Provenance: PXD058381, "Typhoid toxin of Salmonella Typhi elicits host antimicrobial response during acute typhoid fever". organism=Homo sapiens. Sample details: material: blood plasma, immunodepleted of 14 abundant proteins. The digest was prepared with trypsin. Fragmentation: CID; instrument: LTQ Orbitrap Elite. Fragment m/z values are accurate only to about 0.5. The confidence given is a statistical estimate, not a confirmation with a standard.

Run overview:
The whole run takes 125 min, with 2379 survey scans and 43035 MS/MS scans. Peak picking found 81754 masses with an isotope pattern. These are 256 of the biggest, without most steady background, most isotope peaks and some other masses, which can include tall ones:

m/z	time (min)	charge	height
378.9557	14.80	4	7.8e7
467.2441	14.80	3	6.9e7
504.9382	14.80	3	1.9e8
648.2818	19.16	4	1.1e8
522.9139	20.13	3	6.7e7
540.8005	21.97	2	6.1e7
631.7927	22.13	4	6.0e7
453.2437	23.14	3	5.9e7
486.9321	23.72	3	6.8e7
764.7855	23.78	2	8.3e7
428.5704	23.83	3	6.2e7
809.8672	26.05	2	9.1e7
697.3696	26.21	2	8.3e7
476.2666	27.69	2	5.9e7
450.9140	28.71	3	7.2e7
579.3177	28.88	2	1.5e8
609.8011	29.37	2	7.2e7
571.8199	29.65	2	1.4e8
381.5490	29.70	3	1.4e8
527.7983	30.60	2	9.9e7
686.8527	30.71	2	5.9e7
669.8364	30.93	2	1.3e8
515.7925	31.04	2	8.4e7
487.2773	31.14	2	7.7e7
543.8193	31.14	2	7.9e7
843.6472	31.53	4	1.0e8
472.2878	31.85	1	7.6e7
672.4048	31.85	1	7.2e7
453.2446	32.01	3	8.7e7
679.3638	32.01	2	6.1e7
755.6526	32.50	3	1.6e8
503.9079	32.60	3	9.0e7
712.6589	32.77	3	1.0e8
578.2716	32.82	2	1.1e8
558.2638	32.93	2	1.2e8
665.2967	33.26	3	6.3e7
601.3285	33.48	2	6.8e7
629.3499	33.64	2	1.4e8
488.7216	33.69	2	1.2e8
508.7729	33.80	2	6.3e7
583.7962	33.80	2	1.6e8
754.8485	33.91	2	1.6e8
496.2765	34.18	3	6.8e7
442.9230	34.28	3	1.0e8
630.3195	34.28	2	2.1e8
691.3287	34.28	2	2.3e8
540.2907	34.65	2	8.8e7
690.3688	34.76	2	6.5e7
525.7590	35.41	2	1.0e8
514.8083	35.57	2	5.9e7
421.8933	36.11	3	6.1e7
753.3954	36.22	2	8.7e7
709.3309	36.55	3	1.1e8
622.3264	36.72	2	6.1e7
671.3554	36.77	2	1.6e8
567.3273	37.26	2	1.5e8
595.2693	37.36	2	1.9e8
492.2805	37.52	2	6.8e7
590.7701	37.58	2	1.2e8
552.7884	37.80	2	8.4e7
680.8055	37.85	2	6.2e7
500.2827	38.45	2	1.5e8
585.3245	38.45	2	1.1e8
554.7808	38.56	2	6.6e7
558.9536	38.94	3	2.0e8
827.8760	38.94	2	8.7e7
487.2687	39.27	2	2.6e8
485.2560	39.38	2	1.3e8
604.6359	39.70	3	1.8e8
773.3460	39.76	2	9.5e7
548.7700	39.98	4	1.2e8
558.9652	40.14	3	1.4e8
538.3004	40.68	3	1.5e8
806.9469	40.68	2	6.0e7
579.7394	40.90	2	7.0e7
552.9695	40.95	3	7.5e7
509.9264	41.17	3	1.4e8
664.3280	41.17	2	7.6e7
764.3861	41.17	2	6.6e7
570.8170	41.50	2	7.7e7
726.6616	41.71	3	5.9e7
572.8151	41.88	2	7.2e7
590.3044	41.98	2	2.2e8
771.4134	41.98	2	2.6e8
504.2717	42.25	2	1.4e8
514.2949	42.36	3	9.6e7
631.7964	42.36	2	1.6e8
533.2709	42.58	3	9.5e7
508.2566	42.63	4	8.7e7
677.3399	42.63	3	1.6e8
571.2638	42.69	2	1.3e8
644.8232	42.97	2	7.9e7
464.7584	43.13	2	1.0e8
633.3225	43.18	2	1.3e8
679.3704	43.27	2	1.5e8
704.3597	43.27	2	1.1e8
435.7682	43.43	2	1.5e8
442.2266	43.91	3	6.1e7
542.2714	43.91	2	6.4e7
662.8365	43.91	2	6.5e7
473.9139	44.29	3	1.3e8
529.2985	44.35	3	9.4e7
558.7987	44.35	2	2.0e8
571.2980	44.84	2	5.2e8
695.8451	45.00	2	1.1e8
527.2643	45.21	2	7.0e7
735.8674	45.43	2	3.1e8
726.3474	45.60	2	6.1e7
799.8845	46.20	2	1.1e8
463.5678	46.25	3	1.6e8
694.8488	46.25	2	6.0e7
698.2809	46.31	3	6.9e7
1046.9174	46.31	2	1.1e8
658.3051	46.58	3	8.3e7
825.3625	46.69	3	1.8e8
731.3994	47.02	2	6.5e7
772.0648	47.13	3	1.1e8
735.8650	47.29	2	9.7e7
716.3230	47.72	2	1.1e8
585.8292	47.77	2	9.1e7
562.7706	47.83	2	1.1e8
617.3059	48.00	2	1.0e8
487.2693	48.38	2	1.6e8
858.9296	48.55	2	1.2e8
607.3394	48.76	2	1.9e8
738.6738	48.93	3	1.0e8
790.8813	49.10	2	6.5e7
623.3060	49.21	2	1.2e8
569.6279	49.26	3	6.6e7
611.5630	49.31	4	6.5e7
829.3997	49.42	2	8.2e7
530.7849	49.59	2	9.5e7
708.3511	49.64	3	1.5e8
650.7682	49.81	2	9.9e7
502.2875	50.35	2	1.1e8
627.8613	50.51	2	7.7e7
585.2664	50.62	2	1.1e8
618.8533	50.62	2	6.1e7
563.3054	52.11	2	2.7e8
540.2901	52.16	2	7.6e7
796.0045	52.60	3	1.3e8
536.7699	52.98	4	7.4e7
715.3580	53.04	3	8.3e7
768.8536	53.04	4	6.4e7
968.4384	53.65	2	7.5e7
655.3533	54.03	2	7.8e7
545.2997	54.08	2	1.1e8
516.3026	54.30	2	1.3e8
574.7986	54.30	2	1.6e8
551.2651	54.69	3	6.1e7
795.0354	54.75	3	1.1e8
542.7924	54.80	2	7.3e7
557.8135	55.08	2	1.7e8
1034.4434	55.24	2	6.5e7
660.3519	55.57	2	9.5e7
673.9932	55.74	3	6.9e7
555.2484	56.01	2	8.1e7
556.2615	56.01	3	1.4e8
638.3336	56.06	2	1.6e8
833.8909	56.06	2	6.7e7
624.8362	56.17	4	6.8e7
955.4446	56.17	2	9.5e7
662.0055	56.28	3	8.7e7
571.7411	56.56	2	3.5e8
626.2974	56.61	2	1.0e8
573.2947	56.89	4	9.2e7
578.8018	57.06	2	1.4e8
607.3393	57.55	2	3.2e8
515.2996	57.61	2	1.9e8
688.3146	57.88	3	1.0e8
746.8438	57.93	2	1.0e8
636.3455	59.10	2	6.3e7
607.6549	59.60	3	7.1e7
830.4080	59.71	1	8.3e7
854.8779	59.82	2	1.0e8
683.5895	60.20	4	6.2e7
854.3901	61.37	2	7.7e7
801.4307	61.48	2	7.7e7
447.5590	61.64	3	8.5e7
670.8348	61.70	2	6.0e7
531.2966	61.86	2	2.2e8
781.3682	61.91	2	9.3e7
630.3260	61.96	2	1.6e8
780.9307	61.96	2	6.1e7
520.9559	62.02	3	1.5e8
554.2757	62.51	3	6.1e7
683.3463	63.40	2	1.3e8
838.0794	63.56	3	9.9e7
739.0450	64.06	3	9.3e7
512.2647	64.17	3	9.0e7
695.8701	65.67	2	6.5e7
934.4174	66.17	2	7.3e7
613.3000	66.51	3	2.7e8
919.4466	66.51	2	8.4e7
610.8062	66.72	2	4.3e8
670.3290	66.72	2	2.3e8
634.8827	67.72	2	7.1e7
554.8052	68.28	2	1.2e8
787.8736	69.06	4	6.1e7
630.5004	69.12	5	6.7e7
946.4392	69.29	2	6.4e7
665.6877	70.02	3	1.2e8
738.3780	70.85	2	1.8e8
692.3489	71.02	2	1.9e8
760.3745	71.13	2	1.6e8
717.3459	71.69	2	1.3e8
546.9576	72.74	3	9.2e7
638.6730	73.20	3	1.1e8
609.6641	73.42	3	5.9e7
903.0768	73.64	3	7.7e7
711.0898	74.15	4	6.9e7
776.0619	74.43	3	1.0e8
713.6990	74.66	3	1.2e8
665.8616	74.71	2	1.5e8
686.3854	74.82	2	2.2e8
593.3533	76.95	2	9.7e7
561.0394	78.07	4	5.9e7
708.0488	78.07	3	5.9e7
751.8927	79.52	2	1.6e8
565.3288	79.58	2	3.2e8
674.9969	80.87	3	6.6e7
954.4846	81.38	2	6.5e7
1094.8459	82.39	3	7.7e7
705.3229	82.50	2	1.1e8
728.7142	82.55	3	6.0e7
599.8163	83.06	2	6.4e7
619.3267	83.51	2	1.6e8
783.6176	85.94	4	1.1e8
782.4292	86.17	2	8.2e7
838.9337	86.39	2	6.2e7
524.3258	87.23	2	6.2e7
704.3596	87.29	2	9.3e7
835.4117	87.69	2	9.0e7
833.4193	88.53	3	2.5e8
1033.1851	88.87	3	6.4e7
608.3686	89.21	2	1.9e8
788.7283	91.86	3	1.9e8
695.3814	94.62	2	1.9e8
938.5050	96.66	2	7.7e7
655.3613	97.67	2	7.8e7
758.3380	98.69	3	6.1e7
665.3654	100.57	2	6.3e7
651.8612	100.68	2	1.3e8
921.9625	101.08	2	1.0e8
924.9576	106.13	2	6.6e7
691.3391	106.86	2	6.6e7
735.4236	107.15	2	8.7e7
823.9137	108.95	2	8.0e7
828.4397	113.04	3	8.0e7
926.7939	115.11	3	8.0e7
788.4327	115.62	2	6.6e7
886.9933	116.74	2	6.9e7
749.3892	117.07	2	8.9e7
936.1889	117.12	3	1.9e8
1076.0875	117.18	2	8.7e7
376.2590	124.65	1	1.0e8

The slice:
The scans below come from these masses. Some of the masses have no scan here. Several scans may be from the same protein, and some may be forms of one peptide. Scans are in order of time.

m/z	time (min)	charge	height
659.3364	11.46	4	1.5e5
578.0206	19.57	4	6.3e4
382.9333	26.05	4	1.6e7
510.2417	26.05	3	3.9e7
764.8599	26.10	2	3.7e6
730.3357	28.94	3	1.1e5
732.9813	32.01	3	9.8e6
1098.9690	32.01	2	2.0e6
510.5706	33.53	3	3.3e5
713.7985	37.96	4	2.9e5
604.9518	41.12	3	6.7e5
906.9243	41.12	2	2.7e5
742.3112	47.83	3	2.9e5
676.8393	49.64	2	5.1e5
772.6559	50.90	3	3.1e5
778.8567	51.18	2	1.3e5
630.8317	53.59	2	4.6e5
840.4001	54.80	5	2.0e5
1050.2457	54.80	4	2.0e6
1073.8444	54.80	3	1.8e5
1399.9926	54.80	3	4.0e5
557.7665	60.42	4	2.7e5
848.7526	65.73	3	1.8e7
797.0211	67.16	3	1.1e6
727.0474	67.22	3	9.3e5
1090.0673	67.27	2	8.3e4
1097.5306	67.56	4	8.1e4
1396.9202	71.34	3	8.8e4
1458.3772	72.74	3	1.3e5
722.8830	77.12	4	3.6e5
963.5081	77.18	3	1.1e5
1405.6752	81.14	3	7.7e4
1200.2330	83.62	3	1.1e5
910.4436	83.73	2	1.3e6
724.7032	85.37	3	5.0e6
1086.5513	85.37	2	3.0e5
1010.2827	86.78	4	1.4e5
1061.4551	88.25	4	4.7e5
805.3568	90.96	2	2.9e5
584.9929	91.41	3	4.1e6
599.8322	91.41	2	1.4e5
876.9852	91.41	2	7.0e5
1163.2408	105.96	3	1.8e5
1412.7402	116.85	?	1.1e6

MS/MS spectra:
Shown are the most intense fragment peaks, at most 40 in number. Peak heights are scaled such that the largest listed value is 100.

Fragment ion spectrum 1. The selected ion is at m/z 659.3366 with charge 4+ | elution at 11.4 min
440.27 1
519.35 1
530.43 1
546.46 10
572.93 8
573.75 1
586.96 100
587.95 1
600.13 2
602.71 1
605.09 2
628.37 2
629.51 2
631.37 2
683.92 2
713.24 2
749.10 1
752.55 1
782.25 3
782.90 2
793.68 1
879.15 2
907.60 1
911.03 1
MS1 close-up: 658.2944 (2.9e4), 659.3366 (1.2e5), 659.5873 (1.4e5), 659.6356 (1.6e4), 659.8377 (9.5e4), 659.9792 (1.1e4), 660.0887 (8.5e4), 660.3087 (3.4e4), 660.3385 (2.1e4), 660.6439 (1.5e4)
Suggested sequence: unidentified

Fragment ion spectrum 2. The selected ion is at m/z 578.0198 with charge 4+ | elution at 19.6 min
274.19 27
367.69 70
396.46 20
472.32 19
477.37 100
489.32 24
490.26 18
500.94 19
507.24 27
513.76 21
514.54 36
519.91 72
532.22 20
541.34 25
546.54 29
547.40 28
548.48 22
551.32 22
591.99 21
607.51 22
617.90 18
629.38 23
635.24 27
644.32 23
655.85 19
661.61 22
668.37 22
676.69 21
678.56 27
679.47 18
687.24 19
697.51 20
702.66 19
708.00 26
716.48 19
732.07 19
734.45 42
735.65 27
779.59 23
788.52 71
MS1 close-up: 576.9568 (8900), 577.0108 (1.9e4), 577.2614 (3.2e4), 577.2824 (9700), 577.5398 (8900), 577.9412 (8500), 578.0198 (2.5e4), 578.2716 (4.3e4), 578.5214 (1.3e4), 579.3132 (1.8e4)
Suggested sequence: C(cam)ERHTSVQTTSSGSGPFTDVR
Probability correct: 90%
Peak identities: 274.19 (y2), 367.69 (y6^2), 396.46 (y7^2), 644.32 (b11^2), 716.48 (b13^2), 734.45 (y6), 788.52 (b15^2)

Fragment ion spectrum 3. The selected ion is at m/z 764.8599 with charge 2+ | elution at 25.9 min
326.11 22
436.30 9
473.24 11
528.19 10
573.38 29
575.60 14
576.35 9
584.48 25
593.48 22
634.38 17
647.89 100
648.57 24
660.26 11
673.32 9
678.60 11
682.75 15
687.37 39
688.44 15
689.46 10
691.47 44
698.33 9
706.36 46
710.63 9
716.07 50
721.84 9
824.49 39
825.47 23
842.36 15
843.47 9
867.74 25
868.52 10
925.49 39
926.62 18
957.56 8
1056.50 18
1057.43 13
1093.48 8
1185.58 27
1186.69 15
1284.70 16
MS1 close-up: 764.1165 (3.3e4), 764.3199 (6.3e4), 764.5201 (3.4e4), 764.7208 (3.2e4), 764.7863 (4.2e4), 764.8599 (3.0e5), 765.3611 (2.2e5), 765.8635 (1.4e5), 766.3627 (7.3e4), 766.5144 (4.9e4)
Suggested sequence: FPVEMTHNHNFR
Probability correct: 99%
Peak identities: 436.30 (y3), 473.24 (b4), 573.38 (y4), 584.48 (y9-H2O^2), 593.48 (y9^2), 687.37 (y5), 688.44 (y5+i), 691.47 (y11^2), 824.49 (y6), 825.47 (y6+i), 842.36 (b7), 843.47 (b7+i), 925.49 (y7), 926.62 (y7+i), 1056.50 (y8), 1057.43 (y8+i), 1093.48 (b9), 1185.58 (y9), 1186.69 (y9+i), 1284.70 (y10)

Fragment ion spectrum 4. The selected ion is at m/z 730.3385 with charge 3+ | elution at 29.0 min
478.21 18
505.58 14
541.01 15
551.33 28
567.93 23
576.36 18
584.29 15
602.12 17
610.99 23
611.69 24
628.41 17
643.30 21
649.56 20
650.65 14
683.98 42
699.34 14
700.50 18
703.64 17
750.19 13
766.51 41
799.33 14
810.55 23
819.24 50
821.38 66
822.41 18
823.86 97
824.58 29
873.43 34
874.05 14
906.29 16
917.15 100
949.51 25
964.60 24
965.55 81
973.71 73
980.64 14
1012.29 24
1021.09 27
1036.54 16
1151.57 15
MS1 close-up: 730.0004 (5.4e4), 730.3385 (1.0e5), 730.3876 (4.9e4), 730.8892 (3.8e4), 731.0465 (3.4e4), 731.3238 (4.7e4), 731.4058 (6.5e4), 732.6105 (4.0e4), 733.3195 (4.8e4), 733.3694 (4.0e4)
Suggested sequence: NKGTNIYC(cam)EASQGNVSEGMK as its M+2 isotope
Probability correct: 85%
Not ruled out: something else - 15%
Peak identities: 541.01 (b9^2), 551.33 (y5), 576.36 (b10^2), 628.41 (b6), 683.98 (b12^2), 819.24 (b15^2), 821.38 (y8), 822.41 (y8+i), 949.51 (y9), 1021.09 (b19^2), 1036.54 (y10), 1151.57 (b10)

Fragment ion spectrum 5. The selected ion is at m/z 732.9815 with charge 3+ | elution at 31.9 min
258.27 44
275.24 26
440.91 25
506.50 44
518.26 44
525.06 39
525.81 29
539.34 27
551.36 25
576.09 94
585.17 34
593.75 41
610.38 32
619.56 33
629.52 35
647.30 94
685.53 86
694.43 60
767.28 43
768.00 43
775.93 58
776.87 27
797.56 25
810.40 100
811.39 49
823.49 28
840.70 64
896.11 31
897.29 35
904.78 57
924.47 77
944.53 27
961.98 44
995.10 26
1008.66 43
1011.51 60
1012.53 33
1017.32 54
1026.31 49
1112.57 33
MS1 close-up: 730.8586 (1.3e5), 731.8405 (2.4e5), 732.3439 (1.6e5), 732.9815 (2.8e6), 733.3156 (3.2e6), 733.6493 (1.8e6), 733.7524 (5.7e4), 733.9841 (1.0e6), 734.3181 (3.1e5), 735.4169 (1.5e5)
Suggested sequence: QDGHLWC(cam)STTSNYEQDQK
Probability correct: 99%
Peak identities: 275.24 (y2), 518.26 (y4), 551.36 (b5), 593.75 (b10^2), 647.30 (y5), 694.43 (b12^2), 775.93 (b13^2), 810.40 (y6), 811.39 (y6+i), 840.70 (b14^2), 897.29 (b7), 904.78 (b15^2), 924.47 (y7), 961.98 (b16^2), 1011.51 (y8), 1012.53 (y8+i), 1112.57 (y9)

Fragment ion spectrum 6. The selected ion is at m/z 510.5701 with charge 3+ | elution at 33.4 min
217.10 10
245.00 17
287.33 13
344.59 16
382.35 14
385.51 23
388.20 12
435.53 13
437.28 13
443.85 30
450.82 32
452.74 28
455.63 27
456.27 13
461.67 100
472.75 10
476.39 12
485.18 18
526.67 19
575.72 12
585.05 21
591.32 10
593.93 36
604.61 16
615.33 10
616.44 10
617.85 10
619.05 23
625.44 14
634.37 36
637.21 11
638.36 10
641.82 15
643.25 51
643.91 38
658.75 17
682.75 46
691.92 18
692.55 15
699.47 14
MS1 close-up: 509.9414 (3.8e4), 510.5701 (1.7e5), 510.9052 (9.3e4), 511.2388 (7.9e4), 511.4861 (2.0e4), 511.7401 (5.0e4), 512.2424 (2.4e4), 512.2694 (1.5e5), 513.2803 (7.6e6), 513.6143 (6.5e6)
Suggested sequence: FPVEMTHNHN(deam)FR
Probability correct: 60%
Not ruled out: FPVEMTHN(deam)HNFR - 30%
The fragments leave the site open.
Peak identities, assuming the first: 344.59 (b3 or b6-H2O^2), 437.28 (y3), 593.93 (y9^2), 604.61 (b5), 643.25 (y10^2)

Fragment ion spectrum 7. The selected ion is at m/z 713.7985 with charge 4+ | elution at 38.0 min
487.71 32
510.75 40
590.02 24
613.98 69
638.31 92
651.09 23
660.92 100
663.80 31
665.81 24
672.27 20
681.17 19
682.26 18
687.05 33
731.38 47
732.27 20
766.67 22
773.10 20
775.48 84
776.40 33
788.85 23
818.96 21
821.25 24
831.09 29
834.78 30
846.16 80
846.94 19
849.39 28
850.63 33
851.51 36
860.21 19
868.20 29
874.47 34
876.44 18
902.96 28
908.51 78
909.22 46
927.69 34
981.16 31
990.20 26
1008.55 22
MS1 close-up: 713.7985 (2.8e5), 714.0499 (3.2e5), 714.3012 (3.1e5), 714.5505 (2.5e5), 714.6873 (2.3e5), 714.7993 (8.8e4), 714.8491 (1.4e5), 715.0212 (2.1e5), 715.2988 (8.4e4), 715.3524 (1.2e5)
Suggested sequence: (fo)-C(cam)DPHEATC(cam)YDDGKTYHVGEQWQK
Probability correct: 25%
Not ruled out: something else - 75%
Peak identities: 487.71 (y12^3), 672.27 (y16^3), 775.48 (y6), 776.40 (y6+i), 821.25 (b7-H2O), 846.16 (y14^2), 850.63 (y21^3), 860.21 (b21^3), 874.47 (y7), 902.96 (b22^3), 927.69 (y15^2), 990.20 (b16^2)

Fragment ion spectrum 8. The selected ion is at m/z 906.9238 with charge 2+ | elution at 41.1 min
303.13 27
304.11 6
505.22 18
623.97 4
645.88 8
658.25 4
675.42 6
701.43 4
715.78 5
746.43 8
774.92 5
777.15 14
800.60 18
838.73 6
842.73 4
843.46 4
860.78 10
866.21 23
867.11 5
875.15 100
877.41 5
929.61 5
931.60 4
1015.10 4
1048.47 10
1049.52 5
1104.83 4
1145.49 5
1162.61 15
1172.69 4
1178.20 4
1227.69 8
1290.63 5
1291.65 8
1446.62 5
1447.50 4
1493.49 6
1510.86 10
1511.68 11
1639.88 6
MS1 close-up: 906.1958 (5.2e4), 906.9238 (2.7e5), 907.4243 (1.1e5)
Suggested sequence: M(ox)LFDKNGNMAGISDQR
Probability correct: 99%
Peak identities: 303.13 (y2), 505.22 (y4 or b4-H2O), 658.25 (y6-NH3), 675.42 (y6), 746.43 (y7), 777.15 (y14^2), 877.41 (y8), 1048.47 (y10), 1145.49 (y11-NH3), 1162.61 (y11), 1291.65 (b12-NH3), 1510.86 (b14), 1511.68 (b14+i)

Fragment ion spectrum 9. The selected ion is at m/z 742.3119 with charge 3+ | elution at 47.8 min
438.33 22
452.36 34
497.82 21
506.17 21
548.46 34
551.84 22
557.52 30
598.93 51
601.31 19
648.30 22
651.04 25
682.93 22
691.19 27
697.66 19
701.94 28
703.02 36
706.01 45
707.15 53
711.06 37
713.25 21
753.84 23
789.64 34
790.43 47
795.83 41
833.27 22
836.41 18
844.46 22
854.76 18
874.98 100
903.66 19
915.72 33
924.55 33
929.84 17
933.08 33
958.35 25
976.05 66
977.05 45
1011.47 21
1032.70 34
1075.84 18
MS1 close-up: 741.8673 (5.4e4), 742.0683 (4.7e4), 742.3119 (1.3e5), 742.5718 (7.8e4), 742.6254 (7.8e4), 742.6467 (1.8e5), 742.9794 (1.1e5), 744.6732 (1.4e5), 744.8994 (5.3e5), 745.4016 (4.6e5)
Suggested sequence: (fo)-QDGHLWC(cam)STTSNYEQDQK
Probability correct: 20%
Not ruled out: QDGHLWC(cam)S(fo)TTSNYEQDQK - 5%; something else - 75%
The fragments leave the site open.
Peak identities, assuming the first: 557.52 (b9^2), 651.04 (y11^2), 789.64 (b13^2), 854.76 (b14^2), 924.55 (y7), 976.05 (b16^2), 1011.47 (y8)

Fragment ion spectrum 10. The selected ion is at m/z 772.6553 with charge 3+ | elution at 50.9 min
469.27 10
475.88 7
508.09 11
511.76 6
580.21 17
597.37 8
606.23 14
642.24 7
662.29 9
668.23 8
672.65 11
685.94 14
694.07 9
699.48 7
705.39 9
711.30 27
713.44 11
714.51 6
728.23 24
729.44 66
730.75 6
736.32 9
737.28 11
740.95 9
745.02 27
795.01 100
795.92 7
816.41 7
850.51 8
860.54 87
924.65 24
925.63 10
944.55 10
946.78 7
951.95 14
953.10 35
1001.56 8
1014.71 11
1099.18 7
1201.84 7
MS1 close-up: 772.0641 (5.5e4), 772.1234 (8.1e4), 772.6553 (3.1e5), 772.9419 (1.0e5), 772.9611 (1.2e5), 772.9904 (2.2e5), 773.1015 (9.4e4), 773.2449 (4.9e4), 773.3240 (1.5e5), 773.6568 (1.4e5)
Suggested sequence: (pyro)-QGENGQMMSC(cam)TC(cam)LGNGKGEFK
Probability correct: 90%
Peak identities: 469.27 (b5), 580.21 (b6-NH3), 606.23 (y11^2), 685.94 (y12^2), 728.23 (b7), 729.44 (y13^2), 740.95 (b13^2), 795.01 (y14^2), 860.54 (y15^2), 924.65 (y16^2), 953.10 (y17^2)

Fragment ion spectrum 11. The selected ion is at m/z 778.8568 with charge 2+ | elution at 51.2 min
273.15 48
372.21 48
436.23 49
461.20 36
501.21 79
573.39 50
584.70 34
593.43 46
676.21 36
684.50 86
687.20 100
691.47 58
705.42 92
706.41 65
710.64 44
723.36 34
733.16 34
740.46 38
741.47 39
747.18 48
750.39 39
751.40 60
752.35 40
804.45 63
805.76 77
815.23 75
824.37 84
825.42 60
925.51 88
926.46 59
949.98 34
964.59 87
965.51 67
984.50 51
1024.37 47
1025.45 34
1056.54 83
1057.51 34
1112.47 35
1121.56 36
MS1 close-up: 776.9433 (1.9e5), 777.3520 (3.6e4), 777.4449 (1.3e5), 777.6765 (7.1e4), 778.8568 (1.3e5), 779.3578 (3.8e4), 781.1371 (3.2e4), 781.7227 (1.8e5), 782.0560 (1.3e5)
Against scan 3, this peptide measures about 27.99 Da heavier. Shared peaks include scan 3's y3, y4, y6, y7, y8, y9^2 and y11^2. Moved by the same mass: that scan's b4 to 501.21, b9 to 1121.56.
Suggested sequence: (fo)-FPVEMTHNHNFR
Probability correct: 85%
Not ruled out: something else - 15%
Peak identities: 273.15 (b2), 372.21 (b3), 436.23 (y3), 501.21 (b4), 573.39 (y4), 593.43 (y9^2), 691.47 (y11^2), 824.37 (y6), 925.51 (y7), 926.46 (y7+i), 984.50 (b8), 1056.54 (y8), 1057.51 (y8+i), 1121.56 (b9)

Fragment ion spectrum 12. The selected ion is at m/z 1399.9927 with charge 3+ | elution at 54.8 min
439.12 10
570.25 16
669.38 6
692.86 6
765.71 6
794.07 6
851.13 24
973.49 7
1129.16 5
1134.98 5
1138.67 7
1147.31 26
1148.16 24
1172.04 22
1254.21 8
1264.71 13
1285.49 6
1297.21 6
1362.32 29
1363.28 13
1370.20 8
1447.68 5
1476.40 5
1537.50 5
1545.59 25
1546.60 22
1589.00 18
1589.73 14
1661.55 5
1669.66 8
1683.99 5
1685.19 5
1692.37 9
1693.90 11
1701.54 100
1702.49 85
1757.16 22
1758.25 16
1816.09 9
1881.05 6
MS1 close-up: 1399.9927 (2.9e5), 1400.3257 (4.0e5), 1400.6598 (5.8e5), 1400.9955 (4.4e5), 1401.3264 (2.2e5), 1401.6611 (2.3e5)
Suggested sequence: (pyro)-QAQQMVQPQSPVAVSQSKPGC(cam)YDNGKHYQINQQWER
Probability correct: 90%
Peak identities: 439.12 (b4), 570.25 (b5), 669.38 (b6), 794.07 (y12^2), 851.13 (y13^2), 973.49 (y7), 1147.31 (y18^2), 1254.21 (y32^3), 1264.71 (y9), 1362.32 (y22^2), 1545.59 (y26^2), 1589.00 (y27^2), 1669.66 (b30^2), 1683.99 (y13-NH3), 1692.37 (y29-H2O^2), 1701.54 (y29^2), 1757.16 (y30-NH3^2), 1816.09 (y14)

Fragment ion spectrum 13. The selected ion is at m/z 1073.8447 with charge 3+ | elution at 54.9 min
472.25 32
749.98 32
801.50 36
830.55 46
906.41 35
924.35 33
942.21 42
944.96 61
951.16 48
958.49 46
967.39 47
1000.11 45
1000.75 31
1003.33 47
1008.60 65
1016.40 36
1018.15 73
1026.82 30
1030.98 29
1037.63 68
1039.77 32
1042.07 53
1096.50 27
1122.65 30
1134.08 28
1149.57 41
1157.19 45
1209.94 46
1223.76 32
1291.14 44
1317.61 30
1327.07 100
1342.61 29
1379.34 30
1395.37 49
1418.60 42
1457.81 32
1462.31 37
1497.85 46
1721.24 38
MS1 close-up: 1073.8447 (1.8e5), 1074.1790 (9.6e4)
Suggested sequence: MGIQHAYSENADFSGLTEDNGLKLSNAAHK as its M+1 isotope
Probability correct: 60%
Not ruled out: something else - 40%
Peak identities: 801.50 (b7), 1209.94 (y23^2), 1291.14 (y24^2), 1317.61 (b12), 1327.07 (y25^2), 1395.37 (y26^2), 1497.85 (y14)

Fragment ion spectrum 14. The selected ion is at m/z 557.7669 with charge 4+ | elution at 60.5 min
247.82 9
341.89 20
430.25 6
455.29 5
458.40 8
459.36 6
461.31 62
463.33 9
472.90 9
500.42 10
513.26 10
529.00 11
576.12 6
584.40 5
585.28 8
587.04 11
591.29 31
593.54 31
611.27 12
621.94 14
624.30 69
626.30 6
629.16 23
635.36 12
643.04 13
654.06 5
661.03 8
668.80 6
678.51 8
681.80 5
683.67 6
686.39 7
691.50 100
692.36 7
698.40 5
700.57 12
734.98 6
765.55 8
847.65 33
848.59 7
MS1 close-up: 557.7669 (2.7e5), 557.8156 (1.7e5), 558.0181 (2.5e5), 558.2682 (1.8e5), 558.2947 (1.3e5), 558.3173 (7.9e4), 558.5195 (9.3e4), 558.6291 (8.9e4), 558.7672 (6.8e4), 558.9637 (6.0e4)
Suggested sequence: (fo)-GSWVNKFPVEMTHNHNFR
Probability correct: 65%
Not ruled out: GSWVNK(fo)FPVEMTHNHNFR - 10%; GS(fo)WVNKFPVEMTHNHNFR - 5%; something else - 20%
The fragments leave the site open.
Peak identities, assuming the first: 458.40 (b4), 461.31 (y11^3), 463.33 (y7^2), 472.90 (b8^2), 529.00 (y8^2), 587.04 (b10^2), 591.29 (y14^3), 593.54 (y9^2), 624.30 (y15^3), 643.04 (y10^2), 686.39 (y16^3), 691.50 (y11^2), 700.57 (b6), 847.65 (b7), 848.59 (b7+i)

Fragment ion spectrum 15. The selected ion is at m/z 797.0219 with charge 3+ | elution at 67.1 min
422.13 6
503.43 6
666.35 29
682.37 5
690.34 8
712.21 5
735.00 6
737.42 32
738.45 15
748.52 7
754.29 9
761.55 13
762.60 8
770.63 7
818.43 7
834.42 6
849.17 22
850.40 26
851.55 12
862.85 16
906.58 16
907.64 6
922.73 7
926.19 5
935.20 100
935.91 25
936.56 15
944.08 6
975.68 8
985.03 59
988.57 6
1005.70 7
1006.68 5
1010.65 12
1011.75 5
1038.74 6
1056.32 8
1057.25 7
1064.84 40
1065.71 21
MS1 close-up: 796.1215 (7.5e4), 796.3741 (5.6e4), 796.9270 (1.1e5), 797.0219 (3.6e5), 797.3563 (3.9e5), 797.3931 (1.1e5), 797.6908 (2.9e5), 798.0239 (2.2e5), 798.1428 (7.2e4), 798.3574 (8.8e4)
Suggested sequence: C(cam)TC(cam)VGN(deam)GRGEWTC(cam)IAYSQLR
Probability correct: 85%
Not ruled out: something else - 15%
Peak identities: 422.13 (b3), 503.43 (y4), 666.35 (y5), 690.34 (b12^2), 737.42 (y6), 738.45 (y6+i), 761.55 (b13-H2O^2), 770.63 (b13^2), 849.17 (y14^2), 850.40 (y7), 851.55 (y7+i), 862.85 (b15^2), 906.58 (y15^2), 935.20 (y16^2), 944.08 (b16^2), 1010.65 (y8), 1011.75 (y8+i), 1064.84 (y18^2)

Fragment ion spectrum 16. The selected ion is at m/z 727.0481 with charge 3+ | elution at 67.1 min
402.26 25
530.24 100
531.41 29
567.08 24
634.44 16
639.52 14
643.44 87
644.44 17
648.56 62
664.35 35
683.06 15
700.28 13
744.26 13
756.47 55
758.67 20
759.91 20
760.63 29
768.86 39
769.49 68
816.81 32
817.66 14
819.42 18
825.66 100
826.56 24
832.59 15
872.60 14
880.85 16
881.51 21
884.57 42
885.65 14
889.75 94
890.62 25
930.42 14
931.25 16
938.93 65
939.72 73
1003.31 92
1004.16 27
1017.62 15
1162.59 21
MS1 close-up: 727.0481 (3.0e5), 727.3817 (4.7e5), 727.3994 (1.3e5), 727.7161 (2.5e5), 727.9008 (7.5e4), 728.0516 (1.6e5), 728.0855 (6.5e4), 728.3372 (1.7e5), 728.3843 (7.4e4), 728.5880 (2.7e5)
Suggested sequence: GQIHLDPQQDYQLLQVQR
Probability correct: 99%
Peak identities: 402.26 (y3), 530.24 (y4), 531.41 (y4+i), 567.08 (b10^2), 639.52 (b11-H2O^2), 643.44 (y5), 644.44 (y5+i), 648.56 (b11^2), 664.35 (b6), 756.47 (y6), 758.67 (y12^2), 759.91 (b13-H2O^2), 768.86 (b13^2), 825.66 (b14^2), 872.60 (y14^2), 884.57 (y7), 885.65 (y7+i), 889.75 (b15^2), 938.93 (b16^2), 1003.31 (b17^2), 1017.62 (b9), 1162.59 (y9)

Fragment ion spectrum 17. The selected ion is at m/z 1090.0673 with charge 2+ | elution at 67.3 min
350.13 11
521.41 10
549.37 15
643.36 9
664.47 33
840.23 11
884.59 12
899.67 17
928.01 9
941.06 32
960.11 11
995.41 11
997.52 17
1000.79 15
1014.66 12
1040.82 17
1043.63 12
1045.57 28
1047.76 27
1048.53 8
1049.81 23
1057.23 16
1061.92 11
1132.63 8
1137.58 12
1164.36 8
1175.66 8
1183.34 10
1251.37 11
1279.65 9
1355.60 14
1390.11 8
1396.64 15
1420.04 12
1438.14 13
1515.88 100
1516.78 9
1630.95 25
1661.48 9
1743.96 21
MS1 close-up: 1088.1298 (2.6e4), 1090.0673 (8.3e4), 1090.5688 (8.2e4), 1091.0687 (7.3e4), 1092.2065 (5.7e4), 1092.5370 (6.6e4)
Same neutral mass as scan 16, in a different charge state and at about the same time. Shared peaks include scan 16's b6, y5 and y7.
Suggested sequence: GQIHLDPQQDYQLLQVQR
Probability correct: 99%
Peak identities: 521.41 (a5), 549.37 (b5), 643.36 (y5), 664.47 (b6), 884.59 (y7), 941.06 (y15^2), 997.52 (y16^2), 1047.76 (y8), 1061.92 (y17^2), 1132.63 (b10), 1515.88 (y12), 1516.78 (y12+i), 1630.95 (y13), 1743.96 (y14)

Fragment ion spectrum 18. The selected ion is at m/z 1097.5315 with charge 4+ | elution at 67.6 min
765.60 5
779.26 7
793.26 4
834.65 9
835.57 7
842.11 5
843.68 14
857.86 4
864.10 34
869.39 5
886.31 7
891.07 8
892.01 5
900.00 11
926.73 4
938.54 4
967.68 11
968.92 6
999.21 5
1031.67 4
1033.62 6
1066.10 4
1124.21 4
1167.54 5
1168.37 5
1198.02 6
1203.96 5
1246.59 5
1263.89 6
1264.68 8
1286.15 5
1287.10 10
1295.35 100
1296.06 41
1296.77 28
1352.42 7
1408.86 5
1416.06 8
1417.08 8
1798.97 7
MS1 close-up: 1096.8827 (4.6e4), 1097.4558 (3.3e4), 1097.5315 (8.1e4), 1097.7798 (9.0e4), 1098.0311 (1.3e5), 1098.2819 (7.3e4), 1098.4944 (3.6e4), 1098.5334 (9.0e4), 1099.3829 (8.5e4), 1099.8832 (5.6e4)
Suggested sequence: TPFVTHPGYDTGNGIQLPGTSGQQPSVGQQM(ox)IFEEHGFRR
Probability correct: 60%
Not ruled out: something else - 40%
Peak identities: 834.65 (b16-H2O^2), 843.68 (b16^2), 864.10 (y23^3), 900.00 (b17^2), 967.68 (y16^2), 1031.67 (y17^2), 1167.54 (y20^2), 1246.59 (y22^2), 1286.15 (y23-H2O^2), 1287.10 (y23-NH3^2), 1295.35 (y23^2), 1416.06 (y25^2), 1798.97 (b17)

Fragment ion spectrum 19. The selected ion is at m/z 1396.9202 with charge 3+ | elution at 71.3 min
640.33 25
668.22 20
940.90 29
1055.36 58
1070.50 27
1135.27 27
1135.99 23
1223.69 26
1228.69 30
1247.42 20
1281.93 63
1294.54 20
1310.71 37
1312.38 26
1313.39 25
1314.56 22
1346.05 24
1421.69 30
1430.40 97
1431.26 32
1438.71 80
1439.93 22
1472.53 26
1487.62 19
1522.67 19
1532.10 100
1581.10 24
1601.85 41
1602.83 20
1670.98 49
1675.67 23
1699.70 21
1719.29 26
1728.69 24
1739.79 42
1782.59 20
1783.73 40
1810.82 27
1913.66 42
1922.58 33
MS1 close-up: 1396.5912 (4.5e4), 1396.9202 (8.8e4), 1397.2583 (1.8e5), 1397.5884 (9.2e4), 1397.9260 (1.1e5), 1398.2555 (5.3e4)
Suggested sequence: WC(cam)GTTQNYDADQKFGFC(cam)PMAAHEEIC(cam)TTNEGVMYR as its M+1 isotope
Probability correct: 45%
Not ruled out: WC(cam)GTTQN(deam)YDADQKFGFC(cam)PMAAHEEIC(cam)TTNEGVMYR - 35%; WC(cam)GTTQNYDADQ(deam)KFGFC(cam)PMAAHEEIC(cam)TTNEGVMYR - 5%; something else - 15%
Deamidation and a 13C precursor both add about 1 Da.
Peak identities, assuming the first: 940.90 (y16^2), 1055.36 (y18^2), 1070.50 (y9), 1135.27 (y19^2), 1228.69 (y31^3), 1310.71 (y22^2), 1312.38 (b11), 1313.39 (b11+i), 1438.71 (y24^2), 1472.53 (y12), 1487.62 (y25-NH3^2 or y25-H2O^2), 1522.67 (y26-H2O^2), 1532.10 (y26^2), 1601.85 (y13), 1602.83 (y13+i), 1670.98 (y28^2), 1782.59 (b30^2 or y30-H2O^2), 1810.82 (b31^2)

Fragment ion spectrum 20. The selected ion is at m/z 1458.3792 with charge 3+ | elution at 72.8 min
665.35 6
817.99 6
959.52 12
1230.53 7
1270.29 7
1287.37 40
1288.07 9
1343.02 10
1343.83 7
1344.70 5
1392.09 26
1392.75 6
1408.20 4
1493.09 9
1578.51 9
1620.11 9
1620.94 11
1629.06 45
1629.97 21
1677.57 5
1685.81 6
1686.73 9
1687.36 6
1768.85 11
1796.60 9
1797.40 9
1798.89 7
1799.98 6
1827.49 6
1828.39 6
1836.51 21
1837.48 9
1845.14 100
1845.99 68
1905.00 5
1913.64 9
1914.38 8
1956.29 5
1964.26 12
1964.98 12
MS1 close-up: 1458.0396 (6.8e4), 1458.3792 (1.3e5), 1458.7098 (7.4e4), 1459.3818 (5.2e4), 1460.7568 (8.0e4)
Suggested sequence: TPFVTHPGYDTGNGIQLPGTSGQQPSVGQQMIFEEHGFRR as its M+2 isotope
Probability correct: 70%
Not ruled out: TPFVTHPGYDTGN(deam)GIQLPGTSGQQPSVGQQMIFEEHGFRR as its M+1 isotope - 5%; TPFVTHPGYDTGNGIQLPGTSGQ(deam)QPSVGQQMIFEEHGFRR as its M+1 isotope - 5%; TPFVTHPGYDTGNGIQLPGTSGQQ(deam)PSVGQQMIFEEHGFRR as its M+1 isotope - 5%; something else - 15%
Deamidation and a 13C precursor both add about 1 Da.
Peak identities, assuming the first: 665.35 (b6-H2O), 817.99 (y13^2), 959.52 (y16^2), 1287.37 (y23^2), 1343.02 (y37^3), 1392.09 (y38^3), 1493.09 (y27^2), 1578.51 (y29^2), 1620.11 (y30-H2O^2 or y30-NH3^2), 1629.06 (y30^2), 1685.81 (b16), 1686.73 (y31^2), 1796.60 (y33^2), 1798.89 (b17), 1799.98 (b17+i), 1845.14 (y34^2), 1913.64 (y35^2), 1964.26 (y36^2)

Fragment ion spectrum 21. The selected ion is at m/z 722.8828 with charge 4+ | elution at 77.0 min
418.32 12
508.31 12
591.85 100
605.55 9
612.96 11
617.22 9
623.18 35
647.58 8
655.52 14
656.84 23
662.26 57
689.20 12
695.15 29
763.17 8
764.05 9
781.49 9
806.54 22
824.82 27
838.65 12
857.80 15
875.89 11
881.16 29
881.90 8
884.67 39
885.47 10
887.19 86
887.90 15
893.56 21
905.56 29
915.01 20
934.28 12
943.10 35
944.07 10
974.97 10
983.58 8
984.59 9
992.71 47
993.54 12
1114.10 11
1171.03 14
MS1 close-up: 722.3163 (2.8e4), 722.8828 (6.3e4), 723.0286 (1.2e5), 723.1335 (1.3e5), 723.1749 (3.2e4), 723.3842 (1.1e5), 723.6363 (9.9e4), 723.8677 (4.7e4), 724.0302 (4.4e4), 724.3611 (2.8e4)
Suggested sequence: EKTGPMKEINLAPDSSSVVVSGLMVATK
Probability correct: 90%
Peak identities: 418.32 (y4), 662.26 (y6 or b19^3), 763.17 (b14^2), 806.54 (y8), 824.82 (y17^2 or b24^3), 857.80 (b25^3), 881.16 (y18^2), 884.67 (b17-H2O^2), 893.56 (b17^2), 905.56 (y9), 943.10 (b18^2), 983.58 (b19-H2O^2), 992.71 (b19^2), 1114.10 (b22^2 or y22-H2O^2), 1171.03 (b23^2)

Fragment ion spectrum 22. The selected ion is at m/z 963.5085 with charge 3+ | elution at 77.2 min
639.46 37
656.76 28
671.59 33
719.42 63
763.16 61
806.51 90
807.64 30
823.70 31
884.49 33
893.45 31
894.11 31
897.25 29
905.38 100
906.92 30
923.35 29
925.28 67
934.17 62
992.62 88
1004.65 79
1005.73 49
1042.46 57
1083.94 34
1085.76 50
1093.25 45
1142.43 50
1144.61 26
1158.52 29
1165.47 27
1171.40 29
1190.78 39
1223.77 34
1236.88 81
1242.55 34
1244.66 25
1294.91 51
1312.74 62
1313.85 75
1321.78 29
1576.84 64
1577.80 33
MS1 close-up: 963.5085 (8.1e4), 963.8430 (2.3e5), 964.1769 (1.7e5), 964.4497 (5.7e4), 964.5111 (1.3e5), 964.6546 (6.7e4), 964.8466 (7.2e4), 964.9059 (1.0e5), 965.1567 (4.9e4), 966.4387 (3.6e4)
Same neutral mass as scan 21, at another charge and at about the same time. The peaks in common include that scan's b14^2, b17^2, b19^2 and y8.
Suggested sequence: EKTGPMKEINLAPDSSSVVVSGLMVATK
Probability correct: 90%
Peak identities: 639.46 (y13^2), 719.42 (y7), 763.16 (b14^2), 806.51 (y8), 807.64 (y8+i), 884.49 (b8-NH3 or b17-H2O^2), 893.45 (b17^2), 992.62 (b19^2), 1004.65 (y10), 1005.73 (y10+i), 1042.46 (b20^2), 1085.76 (b21^2), 1190.78 (y12), 1312.74 (b12), 1576.84 (y16), 1577.80 (y16+i)

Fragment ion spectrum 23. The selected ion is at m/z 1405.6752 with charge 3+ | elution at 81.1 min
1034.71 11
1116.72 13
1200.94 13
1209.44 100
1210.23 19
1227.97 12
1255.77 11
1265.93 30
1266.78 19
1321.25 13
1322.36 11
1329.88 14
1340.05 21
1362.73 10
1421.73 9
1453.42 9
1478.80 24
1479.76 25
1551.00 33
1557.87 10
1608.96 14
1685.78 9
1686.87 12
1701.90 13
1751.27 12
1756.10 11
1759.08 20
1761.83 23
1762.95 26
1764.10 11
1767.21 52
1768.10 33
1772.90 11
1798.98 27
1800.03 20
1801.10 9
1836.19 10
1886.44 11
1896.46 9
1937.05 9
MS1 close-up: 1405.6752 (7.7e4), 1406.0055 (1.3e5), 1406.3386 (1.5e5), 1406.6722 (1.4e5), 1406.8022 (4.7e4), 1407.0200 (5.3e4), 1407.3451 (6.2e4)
Suggested sequence: TPFVTHPGYDTGNGIQLPGTSGQQPSVGQQMIFEEHGFR
Probability correct: 60%
Not ruled out: something else - 40%
Peak identities: 1034.71 (y8), 1209.44 (y22^2), 1227.97 (b24^2), 1265.93 (y23^2), 1329.88 (y24^2), 1340.05 (y37^3), 1421.73 (y11), 1478.80 (y12), 1479.76 (y12+i), 1551.00 (y29^2), 1557.87 (b15), 1685.78 (b16), 1761.83 (y15), 1762.95 (y15+i), 1767.21 (y33^2), 1798.98 (b17), 1800.03 (b17+i)

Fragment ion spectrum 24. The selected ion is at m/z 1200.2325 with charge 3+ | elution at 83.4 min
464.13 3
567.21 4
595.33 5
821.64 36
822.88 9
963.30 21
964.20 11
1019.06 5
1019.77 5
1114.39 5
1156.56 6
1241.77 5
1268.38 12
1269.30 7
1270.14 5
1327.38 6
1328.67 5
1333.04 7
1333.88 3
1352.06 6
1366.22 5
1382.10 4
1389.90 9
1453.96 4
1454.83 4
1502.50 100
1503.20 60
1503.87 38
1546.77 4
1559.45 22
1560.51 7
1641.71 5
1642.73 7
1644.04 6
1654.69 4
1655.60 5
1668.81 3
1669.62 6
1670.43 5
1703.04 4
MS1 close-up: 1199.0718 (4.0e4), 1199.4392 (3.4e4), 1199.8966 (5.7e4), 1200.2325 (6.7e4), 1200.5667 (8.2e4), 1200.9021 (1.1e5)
Suggested sequence: TC(cam)GYIPELEYGYVQPSVPPYQHGVSVEVNC(cam)R as its M+1 isotope
Probability correct: 65%
Not ruled out: TC(cam)GYIPELEYGYVQPSVPPYQ(deam)HGVSVEVNC(cam)R - 15%; something else - 20%
Deamidation and a 13C precursor both add about 1 Da.
Peak identities, assuming the first: 464.13 (b4-H2O), 595.33 (b5), 821.64 (y14^2 or b7), 963.30 (y17^2), 1156.56 (y10), 1268.38 (y22^2), 1333.04 (y23^2), 1453.96 (y25^2), 1502.50 (y26^2), 1641.71 (y14), 1668.81 (y29^2)

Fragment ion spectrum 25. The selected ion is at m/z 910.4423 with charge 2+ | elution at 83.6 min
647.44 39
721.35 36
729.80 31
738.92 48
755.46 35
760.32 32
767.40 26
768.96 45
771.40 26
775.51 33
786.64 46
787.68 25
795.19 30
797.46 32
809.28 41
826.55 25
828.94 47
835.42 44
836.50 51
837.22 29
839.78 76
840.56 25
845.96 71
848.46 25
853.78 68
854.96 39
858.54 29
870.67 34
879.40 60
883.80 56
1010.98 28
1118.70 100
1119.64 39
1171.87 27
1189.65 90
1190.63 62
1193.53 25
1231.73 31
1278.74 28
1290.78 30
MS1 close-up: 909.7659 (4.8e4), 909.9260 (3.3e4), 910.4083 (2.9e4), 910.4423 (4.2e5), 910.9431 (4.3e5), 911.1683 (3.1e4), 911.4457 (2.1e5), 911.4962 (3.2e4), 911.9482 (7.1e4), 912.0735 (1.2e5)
Suggested sequence: no peptide assigned

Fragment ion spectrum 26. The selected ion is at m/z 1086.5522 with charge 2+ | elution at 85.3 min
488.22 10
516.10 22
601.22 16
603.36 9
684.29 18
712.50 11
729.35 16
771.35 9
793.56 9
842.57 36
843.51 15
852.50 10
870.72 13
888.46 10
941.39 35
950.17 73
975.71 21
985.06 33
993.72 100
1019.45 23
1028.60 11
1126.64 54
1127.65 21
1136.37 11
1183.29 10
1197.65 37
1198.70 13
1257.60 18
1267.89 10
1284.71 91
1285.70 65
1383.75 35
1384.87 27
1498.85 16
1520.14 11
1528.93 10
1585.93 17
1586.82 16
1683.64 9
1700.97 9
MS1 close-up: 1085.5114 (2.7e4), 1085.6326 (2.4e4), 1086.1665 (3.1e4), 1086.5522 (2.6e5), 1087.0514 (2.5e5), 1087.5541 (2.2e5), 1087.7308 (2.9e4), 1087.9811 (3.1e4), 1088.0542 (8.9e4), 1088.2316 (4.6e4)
Suggested sequence: SVSPTDSDVSAGNILQLFHGK
Probability correct: 99%
Peak identities: 488.22 (y4), 601.22 (y5), 712.50 (y6-NH3), 729.35 (y6), 771.35 (b8-H2O), 793.56 (y15^2), 842.57 (y7), 843.51 (y7+i), 888.46 (b9), 950.17 (y18^2), 985.06 (b19^2), 993.72 (y19^2), 1028.60 (b11-H2O), 1126.64 (y10), 1127.65 (y10+i), 1197.65 (y11), 1198.70 (y11+i), 1284.71 (y12), 1285.70 (y12+i), 1383.75 (y13), 1384.87 (y13+i), 1498.85 (y14), 1585.93 (y15), 1586.82 (y15+i), 1700.97 (y16)

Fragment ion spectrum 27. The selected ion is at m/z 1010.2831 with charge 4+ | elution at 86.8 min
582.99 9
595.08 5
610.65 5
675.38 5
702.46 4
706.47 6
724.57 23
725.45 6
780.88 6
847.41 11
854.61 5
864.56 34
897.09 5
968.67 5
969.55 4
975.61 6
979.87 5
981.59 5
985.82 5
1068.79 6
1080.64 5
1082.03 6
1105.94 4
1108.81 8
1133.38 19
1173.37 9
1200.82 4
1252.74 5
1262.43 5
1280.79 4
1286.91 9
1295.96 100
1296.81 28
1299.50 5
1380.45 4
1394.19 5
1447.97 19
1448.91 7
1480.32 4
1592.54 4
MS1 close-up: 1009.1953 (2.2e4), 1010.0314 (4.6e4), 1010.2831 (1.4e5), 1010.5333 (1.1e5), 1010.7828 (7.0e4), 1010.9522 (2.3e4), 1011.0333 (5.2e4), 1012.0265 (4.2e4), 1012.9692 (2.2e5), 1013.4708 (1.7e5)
Suggested sequence: AVLHIGEKGTEAAAVPEVELSDQPENTFLHPIIQIDR as its M+1 isotope
Probability correct: 85%
Not ruled out: something else - 15%
Peak identities: 702.46 (b7-H2O), 724.57 (b15^2), 847.41 (y14^2), 854.61 (y7), 864.56 (y22^3), 1068.79 (y18^2), 1133.38 (y19^2), 1173.37 (b23^2), 1295.96 (y22^2), 1447.97 (b15), 1448.91 (b15+i), 1592.54 (b30^2)

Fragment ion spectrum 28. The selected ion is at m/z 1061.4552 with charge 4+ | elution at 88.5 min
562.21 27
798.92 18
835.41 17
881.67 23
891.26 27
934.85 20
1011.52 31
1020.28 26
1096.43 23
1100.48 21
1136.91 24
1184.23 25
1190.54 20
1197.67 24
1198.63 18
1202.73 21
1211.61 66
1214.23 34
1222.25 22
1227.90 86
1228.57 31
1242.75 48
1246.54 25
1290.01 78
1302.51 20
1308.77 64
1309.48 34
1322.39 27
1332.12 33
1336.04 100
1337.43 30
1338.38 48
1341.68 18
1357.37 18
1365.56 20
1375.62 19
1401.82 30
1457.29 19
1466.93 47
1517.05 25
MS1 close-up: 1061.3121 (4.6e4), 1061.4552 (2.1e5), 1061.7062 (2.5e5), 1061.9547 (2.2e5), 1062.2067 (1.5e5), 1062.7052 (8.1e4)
Suggested sequence: C(cam)FDHAAGTSYVVGETWEKPYQGWMMVDC(cam)TC(cam)LGEGSGR as its M+1 isotope
Probability correct: 90%
Peak identities: 562.21 (y6), 835.41 (y8), 934.85 (b24^3), 1020.28 (b18^2), 1096.43 (y10), 1136.91 (b29^3), 1211.61 (y11), 1214.23 (b21^2), 1227.90 (b31^3), 1228.57 (y33^3), 1242.75 (b22^2), 1290.01 (b33^3), 1308.77 (b12 or b34^3), 1336.04 (b23^2), 1365.56 (b13), 1466.93 (b25^2)

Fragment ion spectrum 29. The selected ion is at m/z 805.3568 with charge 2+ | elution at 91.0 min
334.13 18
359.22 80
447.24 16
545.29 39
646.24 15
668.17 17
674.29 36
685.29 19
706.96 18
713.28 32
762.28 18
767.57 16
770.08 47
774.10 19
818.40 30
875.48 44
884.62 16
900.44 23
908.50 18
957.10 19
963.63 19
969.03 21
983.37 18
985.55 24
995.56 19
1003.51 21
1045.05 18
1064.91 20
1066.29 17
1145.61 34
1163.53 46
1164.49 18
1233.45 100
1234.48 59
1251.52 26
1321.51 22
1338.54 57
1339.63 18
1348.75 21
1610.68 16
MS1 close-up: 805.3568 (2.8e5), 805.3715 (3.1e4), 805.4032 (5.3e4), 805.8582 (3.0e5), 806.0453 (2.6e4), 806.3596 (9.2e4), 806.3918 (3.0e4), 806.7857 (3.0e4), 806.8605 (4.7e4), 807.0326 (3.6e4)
Suggested sequence: (fo)-FSAIC(cam)QGDGTWSPR
Probability correct: 85%
Not ruled out: something else - 15%
Peak identities: 334.13 (b3), 359.22 (y3), 447.24 (b4), 545.29 (y4), 646.24 (y5), 674.29 (y12^2), 685.29 (y6-H2O), 818.40 (y7), 875.48 (y8), 985.55 (y9-H2O), 1003.51 (y9), 1163.53 (y10), 1164.49 (y10+i), 1233.45 (b11-H2O), 1234.48 (b11-H2O+i), 1251.52 (b11), 1321.51 (b12-NH3), 1338.54 (b12), 1339.63 (b12+i)

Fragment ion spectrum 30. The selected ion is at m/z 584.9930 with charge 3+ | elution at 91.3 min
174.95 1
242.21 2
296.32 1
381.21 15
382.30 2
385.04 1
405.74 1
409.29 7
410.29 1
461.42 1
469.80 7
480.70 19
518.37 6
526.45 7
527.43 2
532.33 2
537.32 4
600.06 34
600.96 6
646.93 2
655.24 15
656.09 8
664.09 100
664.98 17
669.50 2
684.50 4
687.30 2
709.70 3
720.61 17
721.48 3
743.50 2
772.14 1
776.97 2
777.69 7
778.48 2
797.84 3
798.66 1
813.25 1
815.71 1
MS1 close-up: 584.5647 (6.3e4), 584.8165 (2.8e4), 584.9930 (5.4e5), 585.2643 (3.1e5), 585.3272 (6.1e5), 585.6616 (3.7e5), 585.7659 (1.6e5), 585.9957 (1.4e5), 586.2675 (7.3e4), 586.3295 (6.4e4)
Suggested sequence: EALIQFLEQVHQGIK
Probability correct: 99%
Peak identities: 242.21 (y2-H2O), 409.29 (b4-H2O), 410.29 (b4-H2O+i), 469.80 (y8^2), 480.70 (y12^3), 526.45 (y9^2), 600.06 (y10^2), 655.24 (b11^2 or y11-H2O^2), 664.09 (y11^2), 684.50 (b6-H2O), 720.61 (y12^2), 776.97 (y13^2)

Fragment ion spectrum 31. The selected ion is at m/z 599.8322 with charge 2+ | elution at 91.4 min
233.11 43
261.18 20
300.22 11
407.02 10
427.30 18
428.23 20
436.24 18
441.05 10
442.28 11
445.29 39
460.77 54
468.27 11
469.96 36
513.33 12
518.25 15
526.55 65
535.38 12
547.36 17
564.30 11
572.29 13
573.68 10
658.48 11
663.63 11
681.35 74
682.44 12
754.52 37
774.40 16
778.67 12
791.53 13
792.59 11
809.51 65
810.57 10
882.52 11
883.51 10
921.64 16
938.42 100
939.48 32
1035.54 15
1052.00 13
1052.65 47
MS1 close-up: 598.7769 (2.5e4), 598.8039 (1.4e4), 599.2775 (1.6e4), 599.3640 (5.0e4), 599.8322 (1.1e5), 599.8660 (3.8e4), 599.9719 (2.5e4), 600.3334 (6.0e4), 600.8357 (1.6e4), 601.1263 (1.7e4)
Suggested sequence: FLEQVHQGIK
Probability correct: 99%
Peak identities: 233.11 (a2), 261.18 (b2), 300.22 (y3-NH3), 427.30 (y4-H2O), 428.23 (y4-NH3), 445.29 (y4), 469.96 (y8^2), 518.25 (b4), 526.55 (y9^2), 564.30 (y5-H2O), 681.35 (y6), 682.44 (y6+i), 754.52 (b6), 809.51 (y7), 810.57 (y7+i), 882.52 (b7), 938.42 (y8), 1035.54 (b9-NH3), 1052.65 (b9)

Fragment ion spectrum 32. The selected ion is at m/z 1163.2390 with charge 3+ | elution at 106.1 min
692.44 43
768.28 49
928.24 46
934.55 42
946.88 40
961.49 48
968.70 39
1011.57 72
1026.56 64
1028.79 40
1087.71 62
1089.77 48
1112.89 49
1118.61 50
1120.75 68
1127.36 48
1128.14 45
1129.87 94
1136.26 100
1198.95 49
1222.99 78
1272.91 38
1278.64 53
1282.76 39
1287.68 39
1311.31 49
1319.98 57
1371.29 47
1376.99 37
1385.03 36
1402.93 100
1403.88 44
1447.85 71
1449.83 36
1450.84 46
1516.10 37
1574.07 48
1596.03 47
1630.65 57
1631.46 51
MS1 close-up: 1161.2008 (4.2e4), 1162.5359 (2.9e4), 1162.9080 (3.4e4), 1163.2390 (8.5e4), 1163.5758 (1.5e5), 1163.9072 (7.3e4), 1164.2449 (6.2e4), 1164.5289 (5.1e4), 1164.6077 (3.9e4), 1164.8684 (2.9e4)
Suggested sequence: QVLDNLTM(ox)EKSDLEMQYETLQEELMALKK as its M+1 isotope
Probability correct: 40%
Not ruled out: QVLDN(deam)LTM(ox)EKSDLEMQYETLQEELMALKK - 25%; Q(deam)VLDNLTM(ox)EKSDLEMQYETLQEELMALKK - 15%; something else - 20%
Peak identities, assuming the first: 928.24 (y15^2), 946.88 (b16^2), 961.49 (y8), 1011.57 (y25^3), 1089.77 (y9), 1278.64 (y21^2), 1402.93 (y23^2), 1574.07 (y26^2), 1596.03 (y13), 1630.65 (y27^2)

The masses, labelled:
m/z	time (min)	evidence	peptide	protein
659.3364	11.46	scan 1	unknown	-
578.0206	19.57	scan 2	C(cam)ERHTSVQTTSSGSGPFTDVR	FN1
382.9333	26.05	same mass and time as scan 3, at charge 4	FPVEMTHNHNFR	SERPIND1
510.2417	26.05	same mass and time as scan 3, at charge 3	FPVEMTHNHNFR	SERPIND1
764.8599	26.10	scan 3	FPVEMTHNHNFR	SERPIND1
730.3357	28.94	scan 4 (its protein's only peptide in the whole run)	NKGTNIYC(cam)EASQGNVSEGMK as its M+2 isotope	OSMR (rests on one peptide)
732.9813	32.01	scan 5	QDGHLWC(cam)STTSNYEQDQK	FN1
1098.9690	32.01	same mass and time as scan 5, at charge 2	QDGHLWC(cam)STTSNYEQDQK	FN1
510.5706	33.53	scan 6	FPVEMTHNHN(deam)FR (site uncertain)	SERPIND1
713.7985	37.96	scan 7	(fo)-C(cam)DPHEATC(cam)YDDGKTYHVGEQWQK (only a guess)	FN1, if the peptide is right
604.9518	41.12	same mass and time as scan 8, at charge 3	M(ox)LFDKNGNMAGISDQR	SERPIND1
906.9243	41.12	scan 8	M(ox)LFDKNGNMAGISDQR	SERPIND1
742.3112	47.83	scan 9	(fo)-QDGHLWC(cam)STTSNYEQDQK (only a guess)	FN1, if the peptide is right
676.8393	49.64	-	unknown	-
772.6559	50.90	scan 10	(pyro)-QGENGQMMSC(cam)TC(cam)LGNGKGEFK	FN1
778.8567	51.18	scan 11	(fo)-FPVEMTHNHNFR	SERPIND1
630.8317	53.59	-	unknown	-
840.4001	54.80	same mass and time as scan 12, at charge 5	(pyro)-QAQQMVQPQSPVAVSQSKPGC(cam)YDNGKHYQINQQWER	FN1
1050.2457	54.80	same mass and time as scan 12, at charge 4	(pyro)-QAQQMVQPQSPVAVSQSKPGC(cam)YDNGKHYQINQQWER	FN1
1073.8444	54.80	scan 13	MGIQHAYSENADFSGLTEDNGLKLSNAAHK as its M+1 isotope (uncertain)	SERPINA7, if the peptide is right
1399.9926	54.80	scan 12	(pyro)-QAQQMVQPQSPVAVSQSKPGC(cam)YDNGKHYQINQQWER	FN1
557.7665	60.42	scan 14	(fo)-GSWVNKFPVEMTHNHNFR (uncertain)	SERPIND1, if the peptide is right
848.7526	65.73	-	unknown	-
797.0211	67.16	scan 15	C(cam)TC(cam)VGN(deam)GRGEWTC(cam)IAYSQLR	FN1
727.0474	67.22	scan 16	GQIHLDPQQDYQLLQVQR	DBH
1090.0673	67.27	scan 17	GQIHLDPQQDYQLLQVQR	DBH
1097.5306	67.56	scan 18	TPFVTHPGYDTGNGIQLPGTSGQQPSVGQQM(ox)IFEEHGFRR (uncertain)	FN1, if the peptide is right
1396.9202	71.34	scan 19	WC(cam)GTTQNYDADQKFGFC(cam)PMAAHEEIC(cam)TTNEGVMYR as its M+1 isotope (uncertain)	FN1
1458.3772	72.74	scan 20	TPFVTHPGYDTGNGIQLPGTSGQQPSVGQQMIFEEHGFRR as its M+2 isotope (uncertain)	FN1
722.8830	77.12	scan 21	EKTGPMKEINLAPDSSSVVVSGLMVATK	FN1
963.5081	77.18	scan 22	EKTGPMKEINLAPDSSSVVVSGLMVATK	FN1
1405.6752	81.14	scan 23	TPFVTHPGYDTGNGIQLPGTSGQQPSVGQQMIFEEHGFR (uncertain)	FN1, if the peptide is right
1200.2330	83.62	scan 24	TC(cam)GYIPELEYGYVQPSVPPYQHGVSVEVNC(cam)R as its M+1 isotope (uncertain)	CFHR5, if the peptide is right
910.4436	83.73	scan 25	unknown	-
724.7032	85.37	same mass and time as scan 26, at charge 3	SVSPTDSDVSAGNILQLFHGK	SERPIND1
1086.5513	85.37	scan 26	SVSPTDSDVSAGNILQLFHGK	SERPIND1
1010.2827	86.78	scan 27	AVLHIGEKGTEAAAVPEVELSDQPENTFLHPIIQIDR as its M+1 isotope	SERPINA7
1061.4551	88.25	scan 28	C(cam)FDHAAGTSYVVGETWEKPYQGWMMVDC(cam)TC(cam)LGEGSGR as its M+1 isotope	FN1
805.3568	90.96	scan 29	(fo)-FSAIC(cam)QGDGTWSPR	C4BPA
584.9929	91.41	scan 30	EALIQFLEQVHQGIK	CPN1
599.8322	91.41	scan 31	FLEQVHQGIK	CPN1
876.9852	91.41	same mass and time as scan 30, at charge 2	EALIQFLEQVHQGIK	CPN1
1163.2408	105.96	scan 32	QVLDNLTM(ox)EKSDLEMQYETLQEELMALKK as its M+1 isotope (only a guess)	KRT9 (or a close relative), a contaminant, if the peptide is right
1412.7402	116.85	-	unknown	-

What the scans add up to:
- Scans 2, 5, 10, 12, 15, 19, 20, 21, 22 and 28: 9 peptides of Fibronectin (FN1, P02751). These scans cover residues 32-67, 186-222, 270-290, 380-397, 445-479, 496-515, 1851-1878, 2111-2150 and 2358-2378 of its 2477 residues. Scans 7, 9, 18 and 23 may belong here too.
- Scans 3, 6, 8, 11 and 26: 3 peptides of Heparin cofactor 2 (SERPIND1, P05546). These scans cover residues 100-120, 303-314 and 416-431 of its 499 residues. Scan 14 may belong here too.
- Scans 30 and 31: 2 peptides of Carboxypeptidase N catalytic chain (CPN1, P15169). These scans cover residues 329-343 of its 458 residues.